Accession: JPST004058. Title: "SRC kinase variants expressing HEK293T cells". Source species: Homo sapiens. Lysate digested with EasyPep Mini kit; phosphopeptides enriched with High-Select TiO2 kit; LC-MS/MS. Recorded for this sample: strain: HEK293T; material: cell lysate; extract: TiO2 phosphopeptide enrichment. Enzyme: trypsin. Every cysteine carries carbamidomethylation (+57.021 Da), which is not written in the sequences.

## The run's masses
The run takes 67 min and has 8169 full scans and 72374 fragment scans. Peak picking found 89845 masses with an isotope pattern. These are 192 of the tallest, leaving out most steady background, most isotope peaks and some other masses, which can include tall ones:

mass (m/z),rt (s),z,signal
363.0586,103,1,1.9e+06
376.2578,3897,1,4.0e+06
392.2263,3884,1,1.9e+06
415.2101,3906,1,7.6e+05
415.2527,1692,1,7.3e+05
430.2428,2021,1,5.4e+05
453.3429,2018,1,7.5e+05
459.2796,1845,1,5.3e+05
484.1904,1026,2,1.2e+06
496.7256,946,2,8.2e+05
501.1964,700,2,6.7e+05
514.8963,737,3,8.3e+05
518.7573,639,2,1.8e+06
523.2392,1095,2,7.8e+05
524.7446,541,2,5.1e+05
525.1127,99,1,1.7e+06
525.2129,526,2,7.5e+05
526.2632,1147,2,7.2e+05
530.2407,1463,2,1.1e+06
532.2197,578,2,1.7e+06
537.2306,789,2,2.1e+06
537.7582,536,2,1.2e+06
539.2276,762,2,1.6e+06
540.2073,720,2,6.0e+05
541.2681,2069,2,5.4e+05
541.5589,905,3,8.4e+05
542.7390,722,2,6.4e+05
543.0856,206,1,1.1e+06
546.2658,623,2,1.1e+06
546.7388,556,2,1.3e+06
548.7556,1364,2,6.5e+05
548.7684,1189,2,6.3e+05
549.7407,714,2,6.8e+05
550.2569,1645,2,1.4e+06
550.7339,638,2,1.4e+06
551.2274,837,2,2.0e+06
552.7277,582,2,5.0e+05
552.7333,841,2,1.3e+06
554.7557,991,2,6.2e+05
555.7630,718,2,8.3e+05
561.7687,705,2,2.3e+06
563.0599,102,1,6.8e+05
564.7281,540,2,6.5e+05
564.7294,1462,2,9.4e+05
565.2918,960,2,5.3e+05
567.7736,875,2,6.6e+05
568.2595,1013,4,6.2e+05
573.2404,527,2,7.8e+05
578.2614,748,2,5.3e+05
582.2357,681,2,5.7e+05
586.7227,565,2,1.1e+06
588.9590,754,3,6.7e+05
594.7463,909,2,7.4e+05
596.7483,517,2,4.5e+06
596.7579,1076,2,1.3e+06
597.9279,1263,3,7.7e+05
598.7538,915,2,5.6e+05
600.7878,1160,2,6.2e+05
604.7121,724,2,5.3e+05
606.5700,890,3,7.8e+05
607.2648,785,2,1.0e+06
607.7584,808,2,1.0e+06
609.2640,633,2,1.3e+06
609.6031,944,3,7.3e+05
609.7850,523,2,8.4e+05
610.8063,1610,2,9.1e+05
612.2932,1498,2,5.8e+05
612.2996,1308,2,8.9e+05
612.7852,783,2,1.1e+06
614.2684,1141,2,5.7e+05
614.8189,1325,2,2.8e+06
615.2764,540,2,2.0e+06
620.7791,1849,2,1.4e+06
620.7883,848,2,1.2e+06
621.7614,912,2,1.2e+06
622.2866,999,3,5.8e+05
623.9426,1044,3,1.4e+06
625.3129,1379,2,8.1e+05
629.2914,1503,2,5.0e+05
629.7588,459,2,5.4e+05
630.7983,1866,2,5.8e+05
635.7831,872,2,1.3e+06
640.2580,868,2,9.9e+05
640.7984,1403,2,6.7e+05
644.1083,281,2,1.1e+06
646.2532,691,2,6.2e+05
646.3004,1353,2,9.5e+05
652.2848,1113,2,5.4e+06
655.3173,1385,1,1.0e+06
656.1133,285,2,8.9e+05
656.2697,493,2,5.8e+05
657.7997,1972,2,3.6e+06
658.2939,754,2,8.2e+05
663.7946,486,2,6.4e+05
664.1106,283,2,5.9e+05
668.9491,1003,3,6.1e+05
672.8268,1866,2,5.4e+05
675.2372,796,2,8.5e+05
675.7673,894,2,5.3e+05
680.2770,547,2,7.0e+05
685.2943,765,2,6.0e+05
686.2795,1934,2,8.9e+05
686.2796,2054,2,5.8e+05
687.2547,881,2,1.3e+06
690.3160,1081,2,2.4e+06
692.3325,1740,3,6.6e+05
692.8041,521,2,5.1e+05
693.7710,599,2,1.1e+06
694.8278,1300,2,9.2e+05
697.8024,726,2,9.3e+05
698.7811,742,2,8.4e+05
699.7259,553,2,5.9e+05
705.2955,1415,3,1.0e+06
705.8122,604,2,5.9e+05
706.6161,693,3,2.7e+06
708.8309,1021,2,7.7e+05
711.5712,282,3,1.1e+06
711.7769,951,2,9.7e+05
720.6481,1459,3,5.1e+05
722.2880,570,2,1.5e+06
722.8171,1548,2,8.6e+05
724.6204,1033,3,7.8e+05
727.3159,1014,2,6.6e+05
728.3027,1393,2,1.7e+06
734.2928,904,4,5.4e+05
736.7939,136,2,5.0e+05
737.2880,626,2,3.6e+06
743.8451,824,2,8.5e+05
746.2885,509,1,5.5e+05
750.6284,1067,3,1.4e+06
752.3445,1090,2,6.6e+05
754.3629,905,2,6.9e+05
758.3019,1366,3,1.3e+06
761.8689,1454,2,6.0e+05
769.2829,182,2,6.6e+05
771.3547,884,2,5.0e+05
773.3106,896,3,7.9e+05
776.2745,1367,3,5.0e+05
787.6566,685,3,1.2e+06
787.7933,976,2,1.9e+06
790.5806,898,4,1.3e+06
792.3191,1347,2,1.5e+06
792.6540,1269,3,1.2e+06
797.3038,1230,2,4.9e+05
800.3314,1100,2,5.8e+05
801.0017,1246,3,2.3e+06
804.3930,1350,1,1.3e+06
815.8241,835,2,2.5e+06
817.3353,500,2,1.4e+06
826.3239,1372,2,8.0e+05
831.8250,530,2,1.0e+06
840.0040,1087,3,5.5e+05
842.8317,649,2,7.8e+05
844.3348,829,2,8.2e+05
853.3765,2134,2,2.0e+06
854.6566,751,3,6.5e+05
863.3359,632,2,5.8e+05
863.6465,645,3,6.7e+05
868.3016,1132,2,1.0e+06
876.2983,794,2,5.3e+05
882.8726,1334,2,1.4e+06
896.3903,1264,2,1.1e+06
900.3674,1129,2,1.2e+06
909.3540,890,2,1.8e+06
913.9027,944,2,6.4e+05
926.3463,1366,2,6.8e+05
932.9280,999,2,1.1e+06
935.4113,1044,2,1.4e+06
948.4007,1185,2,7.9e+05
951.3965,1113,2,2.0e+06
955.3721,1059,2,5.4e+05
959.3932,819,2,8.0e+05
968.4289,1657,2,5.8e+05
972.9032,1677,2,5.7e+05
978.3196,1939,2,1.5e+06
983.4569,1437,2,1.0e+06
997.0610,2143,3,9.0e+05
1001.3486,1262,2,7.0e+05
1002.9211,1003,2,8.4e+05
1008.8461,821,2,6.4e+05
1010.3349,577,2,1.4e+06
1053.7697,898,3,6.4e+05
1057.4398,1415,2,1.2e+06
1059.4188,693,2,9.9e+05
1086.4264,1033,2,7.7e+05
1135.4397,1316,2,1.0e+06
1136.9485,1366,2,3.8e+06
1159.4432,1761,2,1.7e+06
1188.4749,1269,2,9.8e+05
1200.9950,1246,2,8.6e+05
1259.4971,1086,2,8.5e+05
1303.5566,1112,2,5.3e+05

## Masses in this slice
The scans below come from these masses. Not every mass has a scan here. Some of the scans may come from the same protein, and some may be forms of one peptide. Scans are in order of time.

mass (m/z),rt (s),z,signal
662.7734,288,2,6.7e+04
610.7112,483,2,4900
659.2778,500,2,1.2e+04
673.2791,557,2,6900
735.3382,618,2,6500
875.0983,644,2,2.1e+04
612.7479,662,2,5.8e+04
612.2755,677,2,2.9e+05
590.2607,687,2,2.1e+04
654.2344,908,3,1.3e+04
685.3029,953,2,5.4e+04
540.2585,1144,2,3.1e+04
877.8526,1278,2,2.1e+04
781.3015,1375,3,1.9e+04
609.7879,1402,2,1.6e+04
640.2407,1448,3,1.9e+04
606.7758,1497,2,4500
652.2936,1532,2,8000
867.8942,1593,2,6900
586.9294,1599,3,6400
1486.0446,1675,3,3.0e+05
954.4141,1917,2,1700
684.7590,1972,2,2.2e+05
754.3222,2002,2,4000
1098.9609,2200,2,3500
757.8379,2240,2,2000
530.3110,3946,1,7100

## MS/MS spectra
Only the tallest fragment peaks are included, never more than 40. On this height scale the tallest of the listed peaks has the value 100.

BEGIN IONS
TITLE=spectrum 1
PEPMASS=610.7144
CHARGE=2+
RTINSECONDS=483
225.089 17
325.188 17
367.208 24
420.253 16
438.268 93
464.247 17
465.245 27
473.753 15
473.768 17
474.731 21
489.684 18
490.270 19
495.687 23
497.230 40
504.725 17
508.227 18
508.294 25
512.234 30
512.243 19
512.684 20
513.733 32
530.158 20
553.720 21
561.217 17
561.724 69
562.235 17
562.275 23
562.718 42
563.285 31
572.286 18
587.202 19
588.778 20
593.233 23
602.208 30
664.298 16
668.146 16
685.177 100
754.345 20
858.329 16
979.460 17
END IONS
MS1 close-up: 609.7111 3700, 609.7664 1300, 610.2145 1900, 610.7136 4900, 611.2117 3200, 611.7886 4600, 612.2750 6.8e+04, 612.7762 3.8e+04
Rank 1: no peptide assigned

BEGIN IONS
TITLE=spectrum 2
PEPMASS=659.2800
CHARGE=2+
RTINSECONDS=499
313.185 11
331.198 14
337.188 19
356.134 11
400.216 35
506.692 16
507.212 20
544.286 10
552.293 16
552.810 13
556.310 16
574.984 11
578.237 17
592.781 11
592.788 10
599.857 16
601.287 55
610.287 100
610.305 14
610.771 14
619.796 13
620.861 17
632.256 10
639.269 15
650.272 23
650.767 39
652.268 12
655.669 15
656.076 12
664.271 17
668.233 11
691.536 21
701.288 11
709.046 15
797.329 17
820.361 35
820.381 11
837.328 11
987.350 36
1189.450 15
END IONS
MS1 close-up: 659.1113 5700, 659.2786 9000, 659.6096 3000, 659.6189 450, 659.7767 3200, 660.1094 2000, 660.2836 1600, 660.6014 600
Rank 1: KTST(ph)PS(ph)PQPSK, probability 0.55; KT(ph)STPS(ph)PQPSK, probability 0.25; KTS(ph)TPS(ph)PQPSK, probability 0.10
Labelled peaks (top candidate):
313.185 y3-H2O
331.198 y3
400.216 b4-H3PO4
556.310 y5
610.287 prec-H3PO4²⁺
650.272 prec-H2O²⁺
650.767 prec-NH3²⁺
664.271 b6-H3PO4
820.361 y7
987.350 b8
1189.450 y10

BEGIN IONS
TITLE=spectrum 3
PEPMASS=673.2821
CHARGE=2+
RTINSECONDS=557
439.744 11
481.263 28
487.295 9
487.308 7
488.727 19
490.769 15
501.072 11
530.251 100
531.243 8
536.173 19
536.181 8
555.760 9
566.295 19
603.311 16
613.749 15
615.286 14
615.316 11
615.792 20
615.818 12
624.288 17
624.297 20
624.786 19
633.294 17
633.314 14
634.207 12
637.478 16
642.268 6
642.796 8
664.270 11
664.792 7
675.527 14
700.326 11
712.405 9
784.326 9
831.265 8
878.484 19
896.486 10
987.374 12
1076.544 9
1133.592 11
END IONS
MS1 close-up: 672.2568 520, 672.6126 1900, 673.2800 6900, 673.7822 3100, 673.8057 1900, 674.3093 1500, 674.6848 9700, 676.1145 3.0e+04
Rank 1: TST(ph)PS(ph)PQPSKR, probability 0.80; something unlisted, probability 0.20
Labelled peaks:
439.744 y8-H3PO4²⁺
487.295 y4
488.727 y8²⁺
530.251 y9-H3PO4²⁺
536.173 b5-H3PO4
613.749 y10-H2O²⁺
624.297 prec-H3PO4²⁺
664.270 prec-H2O²⁺
712.405 y6
878.484 y8-H3PO4

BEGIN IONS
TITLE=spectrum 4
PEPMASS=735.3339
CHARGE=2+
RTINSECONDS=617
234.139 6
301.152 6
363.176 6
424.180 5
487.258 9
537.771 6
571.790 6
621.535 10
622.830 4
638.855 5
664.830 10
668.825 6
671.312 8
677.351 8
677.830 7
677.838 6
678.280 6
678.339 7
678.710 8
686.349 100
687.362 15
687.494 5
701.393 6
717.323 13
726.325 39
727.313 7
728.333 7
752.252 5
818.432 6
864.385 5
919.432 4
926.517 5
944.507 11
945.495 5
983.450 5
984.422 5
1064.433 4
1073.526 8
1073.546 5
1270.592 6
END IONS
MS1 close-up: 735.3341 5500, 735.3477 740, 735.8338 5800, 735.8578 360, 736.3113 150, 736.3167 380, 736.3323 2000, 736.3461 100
Rank 1: AGAVTSTPNRNS(ph)SK, probability 0.15; AGAVTSTPNRNSS(ph)K, probability 0.15; AGAVTST(ph)PNRNSSK, probability 0.15; AGAVTS(ph)TPNRNSSK, probability 0.05; something unlisted, probability 0.50
Labelled peaks (top candidate):
487.258 b6
671.312 y12²⁺
686.349 prec-H3PO4²⁺
687.362 y6-H3PO4
726.325 prec-H2O²⁺
864.385 y7-H2O
983.450 y8
1073.526 y10-H3PO4
1270.592 y11

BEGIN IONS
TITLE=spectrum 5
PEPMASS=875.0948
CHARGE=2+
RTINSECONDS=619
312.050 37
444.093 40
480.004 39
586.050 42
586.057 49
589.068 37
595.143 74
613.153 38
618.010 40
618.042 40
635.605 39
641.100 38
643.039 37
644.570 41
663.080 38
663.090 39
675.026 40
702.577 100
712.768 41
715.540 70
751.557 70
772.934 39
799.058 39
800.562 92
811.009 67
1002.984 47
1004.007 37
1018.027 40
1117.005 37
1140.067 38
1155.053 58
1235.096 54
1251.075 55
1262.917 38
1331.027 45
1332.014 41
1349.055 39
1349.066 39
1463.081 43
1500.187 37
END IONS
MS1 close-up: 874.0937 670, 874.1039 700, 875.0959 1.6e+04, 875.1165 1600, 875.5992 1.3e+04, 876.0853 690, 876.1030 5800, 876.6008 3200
Rank 1: no peptide assigned

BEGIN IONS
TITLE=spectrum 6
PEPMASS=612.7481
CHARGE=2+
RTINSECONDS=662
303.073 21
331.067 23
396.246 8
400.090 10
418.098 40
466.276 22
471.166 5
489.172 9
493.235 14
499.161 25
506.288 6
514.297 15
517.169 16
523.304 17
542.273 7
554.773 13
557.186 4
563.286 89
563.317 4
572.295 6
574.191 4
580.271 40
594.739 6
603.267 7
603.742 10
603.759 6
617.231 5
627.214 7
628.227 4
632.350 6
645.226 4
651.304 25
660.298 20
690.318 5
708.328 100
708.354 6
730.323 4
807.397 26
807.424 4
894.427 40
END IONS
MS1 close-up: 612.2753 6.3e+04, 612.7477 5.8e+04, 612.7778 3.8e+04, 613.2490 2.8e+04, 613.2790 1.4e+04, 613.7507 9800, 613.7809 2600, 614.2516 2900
Rank 1: SY(ph)SVGASGSSSR, probability 0.99
Labelled peaks:
303.073 a2
331.067 b2
400.090 b3-H2O
418.098 b3
489.172 a4
493.235 y5
499.161 b4-H2O
517.169 b4
574.191 b5
580.271 y6
603.742 prec-H2O²⁺
617.231 a6
627.214 b6-H2O
645.226 b6
651.304 y7
690.318 y8-H2O
708.328 y8
807.397 y9
894.427 y10

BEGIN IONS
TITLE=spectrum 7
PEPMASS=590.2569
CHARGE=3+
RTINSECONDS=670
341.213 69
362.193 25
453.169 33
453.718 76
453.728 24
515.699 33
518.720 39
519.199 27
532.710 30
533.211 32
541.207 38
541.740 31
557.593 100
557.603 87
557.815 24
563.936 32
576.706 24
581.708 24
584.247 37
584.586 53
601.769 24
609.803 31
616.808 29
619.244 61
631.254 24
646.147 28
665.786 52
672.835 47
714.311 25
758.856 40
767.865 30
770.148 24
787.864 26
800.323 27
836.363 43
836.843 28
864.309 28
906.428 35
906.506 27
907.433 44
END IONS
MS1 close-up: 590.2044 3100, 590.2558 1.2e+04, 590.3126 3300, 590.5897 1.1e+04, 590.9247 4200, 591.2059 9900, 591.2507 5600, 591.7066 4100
Rank 1: PGDGGS(ph)PSKPSDHEPPK, probability 0.90
Labelled peaks:
341.213 y3
453.169 b6-H3PO4
453.718 y8²⁺
515.699 b11-NH3²⁺
557.593 prec-H3PO4³⁺
584.247 prec-H2O³⁺
584.586 prec-NH3³⁺
609.803 y11²⁺
665.786 b14-H3PO4²⁺
672.835 y13-H3PO4²⁺
714.311 b15-H3PO4²⁺
758.856 y15-H3PO4²⁺
836.363 y16²⁺
906.428 y8

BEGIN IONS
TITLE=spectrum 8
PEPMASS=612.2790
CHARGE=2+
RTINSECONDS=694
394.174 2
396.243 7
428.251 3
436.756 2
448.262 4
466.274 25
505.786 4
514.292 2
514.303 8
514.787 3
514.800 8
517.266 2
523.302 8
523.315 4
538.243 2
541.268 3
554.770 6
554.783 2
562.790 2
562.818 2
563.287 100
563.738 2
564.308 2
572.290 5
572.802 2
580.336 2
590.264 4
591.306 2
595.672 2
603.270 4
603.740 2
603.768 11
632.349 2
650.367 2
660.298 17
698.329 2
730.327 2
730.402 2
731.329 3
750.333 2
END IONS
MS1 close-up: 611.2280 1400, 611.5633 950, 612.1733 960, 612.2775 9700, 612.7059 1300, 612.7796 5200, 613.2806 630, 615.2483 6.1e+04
Rank 1: KMSQPGS(ph)PSPK, probability 0.50; something unlisted, probability 0.50
Labelled peaks:
428.251 y4
563.287 prec-H3PO4²⁺
572.290 b5
603.270 prec-H2O²⁺
603.768 prec-NH3²⁺
698.329 b7-H3PO4

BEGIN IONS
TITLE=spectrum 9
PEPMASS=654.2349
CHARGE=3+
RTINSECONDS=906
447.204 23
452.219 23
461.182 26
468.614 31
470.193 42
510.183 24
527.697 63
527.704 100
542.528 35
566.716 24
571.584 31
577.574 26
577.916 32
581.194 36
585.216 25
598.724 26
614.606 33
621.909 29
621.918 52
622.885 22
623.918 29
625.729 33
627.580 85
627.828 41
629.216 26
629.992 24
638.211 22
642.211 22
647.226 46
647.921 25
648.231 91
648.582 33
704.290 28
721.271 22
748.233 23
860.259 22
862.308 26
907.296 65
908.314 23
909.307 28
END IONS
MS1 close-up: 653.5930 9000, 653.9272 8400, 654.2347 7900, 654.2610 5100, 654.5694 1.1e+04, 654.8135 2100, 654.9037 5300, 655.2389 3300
Rank 1: GY(ph)DRGYDDRDY(ph)YSR, probability 0.35; GY(ph)DRGYDDRDYY(ph)SR, probability 0.20; GYDRGY(ph)DDRDY(ph)YSR, probability 0.20; GYDRGY(ph)DDRDYY(ph)SR, probability 0.10; something unlisted, probability 0.15
Labelled peaks (top candidate):
461.182 y6-H2O²⁺
470.193 y6²⁺
527.704 y7²⁺
581.194 b9-NH3²⁺
585.216 y8²⁺
629.216 b5
647.226 b10²⁺
648.231 prec-H2O³⁺
907.296 b7

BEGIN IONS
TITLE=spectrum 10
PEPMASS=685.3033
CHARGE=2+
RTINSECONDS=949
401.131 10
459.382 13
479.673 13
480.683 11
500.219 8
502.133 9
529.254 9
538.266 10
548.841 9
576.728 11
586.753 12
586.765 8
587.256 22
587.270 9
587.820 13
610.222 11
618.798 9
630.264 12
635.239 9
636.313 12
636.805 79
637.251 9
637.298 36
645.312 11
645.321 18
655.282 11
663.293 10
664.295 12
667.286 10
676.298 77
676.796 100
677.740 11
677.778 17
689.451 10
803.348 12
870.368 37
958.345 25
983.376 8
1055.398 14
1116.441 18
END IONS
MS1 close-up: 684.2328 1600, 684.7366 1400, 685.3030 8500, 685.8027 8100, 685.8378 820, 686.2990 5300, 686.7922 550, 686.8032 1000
Rank 1: RPMDGTY(ph)GPPAK, probability 0.85; something unlisted, probability 0.15
Labelled peaks:
479.673 b8²⁺
500.219 b4
576.728 b10²⁺
636.313 prec-H3PO4²⁺
676.298 prec-H2O²⁺
676.796 prec-NH3²⁺
870.368 y8
958.345 b8
1055.398 b9
1116.441 y10

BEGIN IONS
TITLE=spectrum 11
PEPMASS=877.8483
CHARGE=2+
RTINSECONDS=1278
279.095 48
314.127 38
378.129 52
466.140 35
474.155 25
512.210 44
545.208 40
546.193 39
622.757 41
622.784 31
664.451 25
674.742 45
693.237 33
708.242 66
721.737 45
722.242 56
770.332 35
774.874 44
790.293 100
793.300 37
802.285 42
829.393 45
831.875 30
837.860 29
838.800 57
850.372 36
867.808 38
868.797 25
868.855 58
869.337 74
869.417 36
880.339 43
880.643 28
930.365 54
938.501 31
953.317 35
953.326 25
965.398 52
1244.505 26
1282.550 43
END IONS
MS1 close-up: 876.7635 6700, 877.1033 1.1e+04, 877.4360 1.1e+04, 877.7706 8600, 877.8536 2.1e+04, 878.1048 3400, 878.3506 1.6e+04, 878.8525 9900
Rank 1: MSYEPNKDPY(ph)GSMR, probability 0.80; MSYEPNKDPYGS(ph)MR, probability 0.10
Labelled peaks (top candidate):
622.757 y10²⁺
693.237 y5
790.293 y6
850.372 b7
869.337 prec-NH3²⁺
965.398 b8
1244.505 y10

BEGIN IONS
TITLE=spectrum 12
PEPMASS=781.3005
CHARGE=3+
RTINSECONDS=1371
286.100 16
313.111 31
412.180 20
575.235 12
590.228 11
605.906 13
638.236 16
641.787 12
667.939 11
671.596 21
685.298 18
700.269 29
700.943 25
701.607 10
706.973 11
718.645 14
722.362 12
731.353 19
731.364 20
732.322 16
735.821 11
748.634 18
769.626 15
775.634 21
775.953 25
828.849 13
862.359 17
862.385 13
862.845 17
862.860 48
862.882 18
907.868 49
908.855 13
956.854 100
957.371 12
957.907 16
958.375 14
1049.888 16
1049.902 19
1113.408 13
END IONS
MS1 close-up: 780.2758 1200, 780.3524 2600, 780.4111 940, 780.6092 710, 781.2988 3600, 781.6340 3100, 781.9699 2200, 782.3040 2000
Rank 1: ENSVCS(ph)DTSESSAAEFDDRR, probability 0.85; something unlisted, probability 0.15
Labelled peaks:
313.111 b3-H2O
412.180 b4-H2O
590.228 b5
641.787 y11²⁺
685.298 y12²⁺
700.269 y18³⁺
735.821 y13²⁺
748.634 prec-H3PO4³⁺
775.634 prec-NH3³⁺
907.868 y16-H3PO4²⁺
956.854 y16²⁺
1049.902 y18²⁺

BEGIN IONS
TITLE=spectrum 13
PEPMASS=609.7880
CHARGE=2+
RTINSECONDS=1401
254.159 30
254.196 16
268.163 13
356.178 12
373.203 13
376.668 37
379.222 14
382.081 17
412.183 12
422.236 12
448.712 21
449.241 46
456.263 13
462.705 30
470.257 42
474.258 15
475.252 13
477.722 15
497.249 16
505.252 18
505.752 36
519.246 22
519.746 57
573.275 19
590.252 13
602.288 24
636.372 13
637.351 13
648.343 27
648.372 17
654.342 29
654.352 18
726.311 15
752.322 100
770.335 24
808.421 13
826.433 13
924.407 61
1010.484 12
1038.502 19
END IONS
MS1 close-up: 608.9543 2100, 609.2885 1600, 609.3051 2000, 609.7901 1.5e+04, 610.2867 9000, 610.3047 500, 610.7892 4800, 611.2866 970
Rank 1: RPHT(ph)PTPGIY, probability 0.30; something unlisted, probability 0.70
Labelled peaks:
254.159 b2
268.163 int(PGI)
373.203 b3-H2O
376.668 b6-H2O²⁺
449.241 y4
462.705 b8²⁺
470.257 b9-H3PO4²⁺
474.258 b4-H3PO4
519.246 b9²⁺
752.322 b6-H2O
770.335 b6
826.433 b8-H3PO4
924.407 b8

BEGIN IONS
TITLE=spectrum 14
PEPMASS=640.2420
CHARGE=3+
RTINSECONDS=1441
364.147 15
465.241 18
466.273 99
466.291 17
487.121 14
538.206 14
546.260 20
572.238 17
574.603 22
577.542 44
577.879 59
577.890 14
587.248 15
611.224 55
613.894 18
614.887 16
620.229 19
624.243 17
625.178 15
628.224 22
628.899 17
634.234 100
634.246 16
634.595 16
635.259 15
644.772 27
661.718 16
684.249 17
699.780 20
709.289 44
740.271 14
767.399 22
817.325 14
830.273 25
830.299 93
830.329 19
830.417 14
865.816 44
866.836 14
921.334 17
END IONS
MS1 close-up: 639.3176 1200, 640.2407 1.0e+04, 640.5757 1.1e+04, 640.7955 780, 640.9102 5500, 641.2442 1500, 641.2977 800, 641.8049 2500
Rank 1: STAYEDY(ph)Y(ph)YHPPPR, probability 0.35; STAYEDY(ph)YY(ph)HPPPR, probability 0.25; STAYEDYY(ph)Y(ph)HPPPR, probability 0.25; something unlisted, probability 0.15
Labelled peaks (top candidate):
364.147 int(AYE)
466.273 y4
634.234 prec-H2O³⁺
684.249 y9²⁺
830.299 y11²⁺
865.816 y12²⁺

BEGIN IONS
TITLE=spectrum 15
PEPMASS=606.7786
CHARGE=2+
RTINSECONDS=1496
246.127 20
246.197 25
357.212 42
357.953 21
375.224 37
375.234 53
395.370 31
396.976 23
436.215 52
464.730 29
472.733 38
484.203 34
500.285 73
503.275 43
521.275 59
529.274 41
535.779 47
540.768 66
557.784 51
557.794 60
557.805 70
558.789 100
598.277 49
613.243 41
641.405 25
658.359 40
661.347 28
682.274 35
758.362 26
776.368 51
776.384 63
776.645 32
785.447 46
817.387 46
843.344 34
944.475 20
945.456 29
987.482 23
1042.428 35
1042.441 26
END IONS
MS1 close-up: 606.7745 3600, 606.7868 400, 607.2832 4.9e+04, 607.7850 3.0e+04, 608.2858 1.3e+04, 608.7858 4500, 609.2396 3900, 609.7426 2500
Rank 1: GLS(ph)VDSAQEVK, probability 0.99
Labelled peaks:
357.212 y3-H2O
375.224 y3
472.733 y9-H3PO4²⁺
503.275 y4
529.274 y10-H3PO4²⁺
557.794 prec-H3PO4²⁺
598.277 prec-NH3²⁺
661.347 y6
758.362 y7-H2O
776.384 y7
944.475 y9-H3PO4
1042.441 y9

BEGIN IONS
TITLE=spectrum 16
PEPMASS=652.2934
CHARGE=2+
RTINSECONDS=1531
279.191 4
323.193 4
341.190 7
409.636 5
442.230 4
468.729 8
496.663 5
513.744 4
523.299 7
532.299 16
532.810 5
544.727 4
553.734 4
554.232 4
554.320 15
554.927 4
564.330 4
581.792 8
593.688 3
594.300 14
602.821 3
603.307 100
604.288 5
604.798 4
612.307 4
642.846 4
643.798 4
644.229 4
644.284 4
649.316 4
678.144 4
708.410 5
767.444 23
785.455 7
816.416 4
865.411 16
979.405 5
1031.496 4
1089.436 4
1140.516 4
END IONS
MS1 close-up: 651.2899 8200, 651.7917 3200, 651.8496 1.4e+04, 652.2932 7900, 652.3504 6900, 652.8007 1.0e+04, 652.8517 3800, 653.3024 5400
Rank 1: RTT(ph)PLS(ph)AEIR, probability 0.80; RT(ph)TPLS(ph)AEIR, probability 0.10
Labelled peaks (top candidate):
341.190 b3-H3PO4
603.307 prec-H3PO4²⁺
649.316 b5
767.444 y7-H3PO4
865.411 y7
1031.496 b9-H3PO4

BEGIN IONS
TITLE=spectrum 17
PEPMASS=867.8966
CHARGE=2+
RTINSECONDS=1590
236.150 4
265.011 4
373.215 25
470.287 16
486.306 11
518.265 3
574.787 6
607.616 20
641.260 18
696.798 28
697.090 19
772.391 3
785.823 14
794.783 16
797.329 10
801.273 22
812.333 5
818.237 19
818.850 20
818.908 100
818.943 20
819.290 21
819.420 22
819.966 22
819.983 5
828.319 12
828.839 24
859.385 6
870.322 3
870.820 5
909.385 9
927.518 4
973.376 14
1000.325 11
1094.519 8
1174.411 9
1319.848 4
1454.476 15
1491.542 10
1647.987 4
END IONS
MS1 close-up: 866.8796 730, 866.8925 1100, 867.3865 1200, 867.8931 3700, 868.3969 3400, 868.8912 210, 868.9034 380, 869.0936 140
Rank 1: NSTGSGHS(ph)AQELPTIR, probability 0.90
Labelled peaks:
486.306 y4
641.260 b7
818.908 prec-H3PO4²⁺
859.385 prec-NH3²⁺
909.385 b10-H3PO4
927.518 y8
1094.519 y9

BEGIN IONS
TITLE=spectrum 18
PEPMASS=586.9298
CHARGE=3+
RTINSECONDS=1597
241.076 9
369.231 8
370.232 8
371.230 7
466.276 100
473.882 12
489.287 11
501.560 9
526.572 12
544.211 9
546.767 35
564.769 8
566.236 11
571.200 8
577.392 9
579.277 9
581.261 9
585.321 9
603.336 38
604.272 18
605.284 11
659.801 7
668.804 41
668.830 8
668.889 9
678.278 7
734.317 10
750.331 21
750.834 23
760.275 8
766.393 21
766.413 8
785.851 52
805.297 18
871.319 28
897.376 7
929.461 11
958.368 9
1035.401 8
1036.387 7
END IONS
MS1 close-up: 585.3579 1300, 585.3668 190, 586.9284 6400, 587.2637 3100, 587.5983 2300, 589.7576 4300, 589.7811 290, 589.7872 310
Rank 1: STAYEDYYYHPPPR, probability 0.99
Labelled peaks:
466.276 y4
546.767 y8²⁺
571.200 int(YEDY)
581.261 prec-NH3³⁺
603.336 y5
604.272 y9²⁺
659.801 y10-H2O²⁺
668.804 y10²⁺
750.331 y11²⁺
750.834 y11²⁺ 13C
766.393 y6
785.851 y12²⁺
929.461 y7

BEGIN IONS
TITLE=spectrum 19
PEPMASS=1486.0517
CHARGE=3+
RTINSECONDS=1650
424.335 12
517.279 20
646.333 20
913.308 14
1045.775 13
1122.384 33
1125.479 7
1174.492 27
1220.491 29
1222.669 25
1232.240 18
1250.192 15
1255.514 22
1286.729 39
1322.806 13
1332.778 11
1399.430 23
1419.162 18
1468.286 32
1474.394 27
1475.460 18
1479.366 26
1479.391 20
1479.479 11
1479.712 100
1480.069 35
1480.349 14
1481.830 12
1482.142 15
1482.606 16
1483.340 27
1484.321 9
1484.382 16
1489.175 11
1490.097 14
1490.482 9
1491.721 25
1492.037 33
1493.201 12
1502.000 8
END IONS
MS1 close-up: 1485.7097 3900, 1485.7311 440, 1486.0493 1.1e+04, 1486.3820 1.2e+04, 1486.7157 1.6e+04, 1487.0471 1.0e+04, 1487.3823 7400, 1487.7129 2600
Rank 1: unassigned

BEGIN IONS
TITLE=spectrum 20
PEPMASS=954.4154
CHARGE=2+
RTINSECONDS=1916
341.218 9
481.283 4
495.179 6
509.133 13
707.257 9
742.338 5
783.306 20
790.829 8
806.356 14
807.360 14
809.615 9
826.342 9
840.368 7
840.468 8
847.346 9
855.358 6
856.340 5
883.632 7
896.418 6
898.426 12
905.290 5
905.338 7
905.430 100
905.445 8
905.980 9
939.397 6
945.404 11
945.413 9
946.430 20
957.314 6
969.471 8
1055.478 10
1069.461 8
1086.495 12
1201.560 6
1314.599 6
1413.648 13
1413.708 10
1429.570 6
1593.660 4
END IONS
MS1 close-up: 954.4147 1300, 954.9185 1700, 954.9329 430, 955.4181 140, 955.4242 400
Rank 1: VVES(ph)PDFSKDEDYLGK, probability 0.90
Labelled peaks:
495.179 b4
707.257 b6
790.829 y13²⁺
806.356 y14-H3PO4²⁺
855.358 y14²⁺
905.430 prec-H3PO4²⁺
945.413 prec-H2O²⁺
1069.461 b9
1086.495 b10-H3PO4
1201.560 y10
1413.648 y12

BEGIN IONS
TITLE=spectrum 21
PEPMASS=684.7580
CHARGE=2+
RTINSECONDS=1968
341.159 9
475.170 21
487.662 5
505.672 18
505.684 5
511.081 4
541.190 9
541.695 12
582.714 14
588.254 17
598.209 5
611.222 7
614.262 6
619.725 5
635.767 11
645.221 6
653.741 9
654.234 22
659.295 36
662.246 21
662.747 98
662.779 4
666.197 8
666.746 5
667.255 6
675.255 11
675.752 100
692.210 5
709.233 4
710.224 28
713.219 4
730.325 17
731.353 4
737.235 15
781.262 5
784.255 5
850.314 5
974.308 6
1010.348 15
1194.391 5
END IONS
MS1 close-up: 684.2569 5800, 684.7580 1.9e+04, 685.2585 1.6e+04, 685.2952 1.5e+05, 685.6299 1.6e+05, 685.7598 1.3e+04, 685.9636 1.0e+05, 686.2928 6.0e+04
Rank 1: none found

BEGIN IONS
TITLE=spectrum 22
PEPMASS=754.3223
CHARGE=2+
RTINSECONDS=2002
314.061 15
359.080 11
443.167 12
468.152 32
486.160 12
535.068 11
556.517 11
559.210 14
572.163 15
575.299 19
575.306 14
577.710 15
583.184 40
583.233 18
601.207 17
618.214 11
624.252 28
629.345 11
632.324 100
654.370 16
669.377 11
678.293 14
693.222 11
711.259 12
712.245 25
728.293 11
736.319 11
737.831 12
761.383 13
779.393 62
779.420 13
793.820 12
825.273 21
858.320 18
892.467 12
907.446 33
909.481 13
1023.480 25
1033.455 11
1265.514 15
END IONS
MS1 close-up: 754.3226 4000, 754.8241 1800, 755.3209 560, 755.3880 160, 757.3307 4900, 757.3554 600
Rank 1: EIY(ph)DQFGEEGLK, probability 0.99
Labelled peaks:
468.152 b3-H2O
486.160 b3
575.306 y5
583.184 b4-H2O
624.252 y10-H2O²⁺
632.324 y6
761.383 y7-H2O
779.393 y7
858.320 b6-H2O
907.446 y8
1265.514 y10

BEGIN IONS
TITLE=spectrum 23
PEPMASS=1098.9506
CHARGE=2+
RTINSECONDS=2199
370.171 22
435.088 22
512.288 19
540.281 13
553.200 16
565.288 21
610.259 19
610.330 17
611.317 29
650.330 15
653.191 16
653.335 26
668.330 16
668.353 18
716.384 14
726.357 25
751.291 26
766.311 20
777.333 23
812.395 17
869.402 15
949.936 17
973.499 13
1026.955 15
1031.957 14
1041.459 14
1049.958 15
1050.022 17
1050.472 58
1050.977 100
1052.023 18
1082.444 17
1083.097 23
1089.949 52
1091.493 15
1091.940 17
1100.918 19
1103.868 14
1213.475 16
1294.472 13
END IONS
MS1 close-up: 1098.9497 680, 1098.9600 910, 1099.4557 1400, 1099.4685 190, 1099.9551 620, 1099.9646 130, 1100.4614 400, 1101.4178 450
Rank 1: S(ph)NSVGIQDAFNDGSDSTFQK, probability 0.70; SNS(ph)VGIQDAFNDGSDSTFQK, probability 0.20; something unlisted, probability 0.10
Labelled peaks (top candidate):
370.171 b4-H3PO4
540.281 b6-H3PO4
610.330 y5
668.330 b7-H3PO4
766.311 b7
869.402 y8
949.936 y18-NH3²⁺
1049.958 prec-H3PO4²⁺
1089.949 prec-H2O²⁺
1213.475 b11

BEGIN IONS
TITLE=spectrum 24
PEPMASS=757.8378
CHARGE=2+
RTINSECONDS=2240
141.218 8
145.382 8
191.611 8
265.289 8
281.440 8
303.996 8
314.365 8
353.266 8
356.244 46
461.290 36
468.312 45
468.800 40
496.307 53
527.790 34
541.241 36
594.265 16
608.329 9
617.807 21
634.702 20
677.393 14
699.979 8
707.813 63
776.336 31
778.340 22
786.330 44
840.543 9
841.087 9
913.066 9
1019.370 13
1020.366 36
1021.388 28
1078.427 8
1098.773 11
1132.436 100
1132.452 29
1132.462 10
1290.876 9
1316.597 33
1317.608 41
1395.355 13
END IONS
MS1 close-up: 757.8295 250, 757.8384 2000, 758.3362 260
Rank 1: TPAILY(ph)TY(ph)SGLR, probability 0.85; something unlisted, probability 0.15
Labelled peaks:
496.307 b5
776.336 y6
1019.370 y7
1132.452 y8

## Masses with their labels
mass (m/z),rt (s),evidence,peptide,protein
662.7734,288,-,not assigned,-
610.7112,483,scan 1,not assigned,-
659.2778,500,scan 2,KTST(ph)PS(ph)PQPSK (site uncertain),SMC5
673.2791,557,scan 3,TST(ph)PS(ph)PQPSKR (uncertain),"SMC5, if the peptide is right"
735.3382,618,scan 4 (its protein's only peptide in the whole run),AGAVTSTPNRNS(ph)SK (only a guess),"PPM1H, if the peptide is right (rests on one peptide)"
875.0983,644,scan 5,not assigned,-
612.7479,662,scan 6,SY(ph)SVGASGSSSR,CPSF7
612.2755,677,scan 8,KMSQPGS(ph)PSPK (uncertain),"CHD4, if the peptide is right"
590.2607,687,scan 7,PGDGGS(ph)PSKPSDHEPPK,IRS4
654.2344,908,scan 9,GY(ph)DRGYDDRDY(ph)YSR (site uncertain),TRA2B
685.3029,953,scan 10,RPMDGTY(ph)GPPAK,ARID1A
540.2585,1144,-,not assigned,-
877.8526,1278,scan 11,MSYEPNKDPY(ph)GSMR (site uncertain),ARID1A
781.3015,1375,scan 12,ENSVCS(ph)DTSESSAAEFDDRR,URI1
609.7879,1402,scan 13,RPHT(ph)PTPGIY (only a guess),"TRA2B, if the peptide is right"
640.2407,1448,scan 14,STAYEDY(ph)Y(ph)YHPPPR (site uncertain),HNRNPR
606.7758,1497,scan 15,GLS(ph)VDSAQEVK,TRRAP
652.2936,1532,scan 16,RTT(ph)PLS(ph)AEIR (site uncertain),AUTS2
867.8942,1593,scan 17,NSTGSGHS(ph)AQELPTIR,URI1
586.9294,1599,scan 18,STAYEDYYYHPPPR,HNRNPR
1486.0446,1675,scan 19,not assigned,-
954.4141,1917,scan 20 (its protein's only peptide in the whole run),VVES(ph)PDFSKDEDYLGK,SEC23IP (rests on one peptide)
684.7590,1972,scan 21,not assigned,-
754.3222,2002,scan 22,EIY(ph)DQFGEEGLK,DNAJB4
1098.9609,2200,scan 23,S(ph)NSVGIQDAFNDGSDSTFQK (site uncertain),ARID1A
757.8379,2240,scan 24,TPAILY(ph)TY(ph)SGLR,CPSF7
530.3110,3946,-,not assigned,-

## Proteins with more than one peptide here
- Scans 6 and 24: 2 peptides of Cleavage and polyadenylation specificity factor subunit 7 (CPSF7, Q8N684). These scans cover residues 67-78 and 407-418 of its 471 residues.
- Scans 10, 11 and 23: 3 peptides of AT-rich interactive domain-containing protein 1A (ARID1A, O14497). These scans cover residues 1182-1201, 1224-1237 and 1371-1382 of its 2285 residues.
- Scans 12 and 17: 2 peptides of Unconventional prefoldin RPB5 interactor 1 (URI1, O94763). These scans cover residues 371-386 and 416-435 of its 535 residues.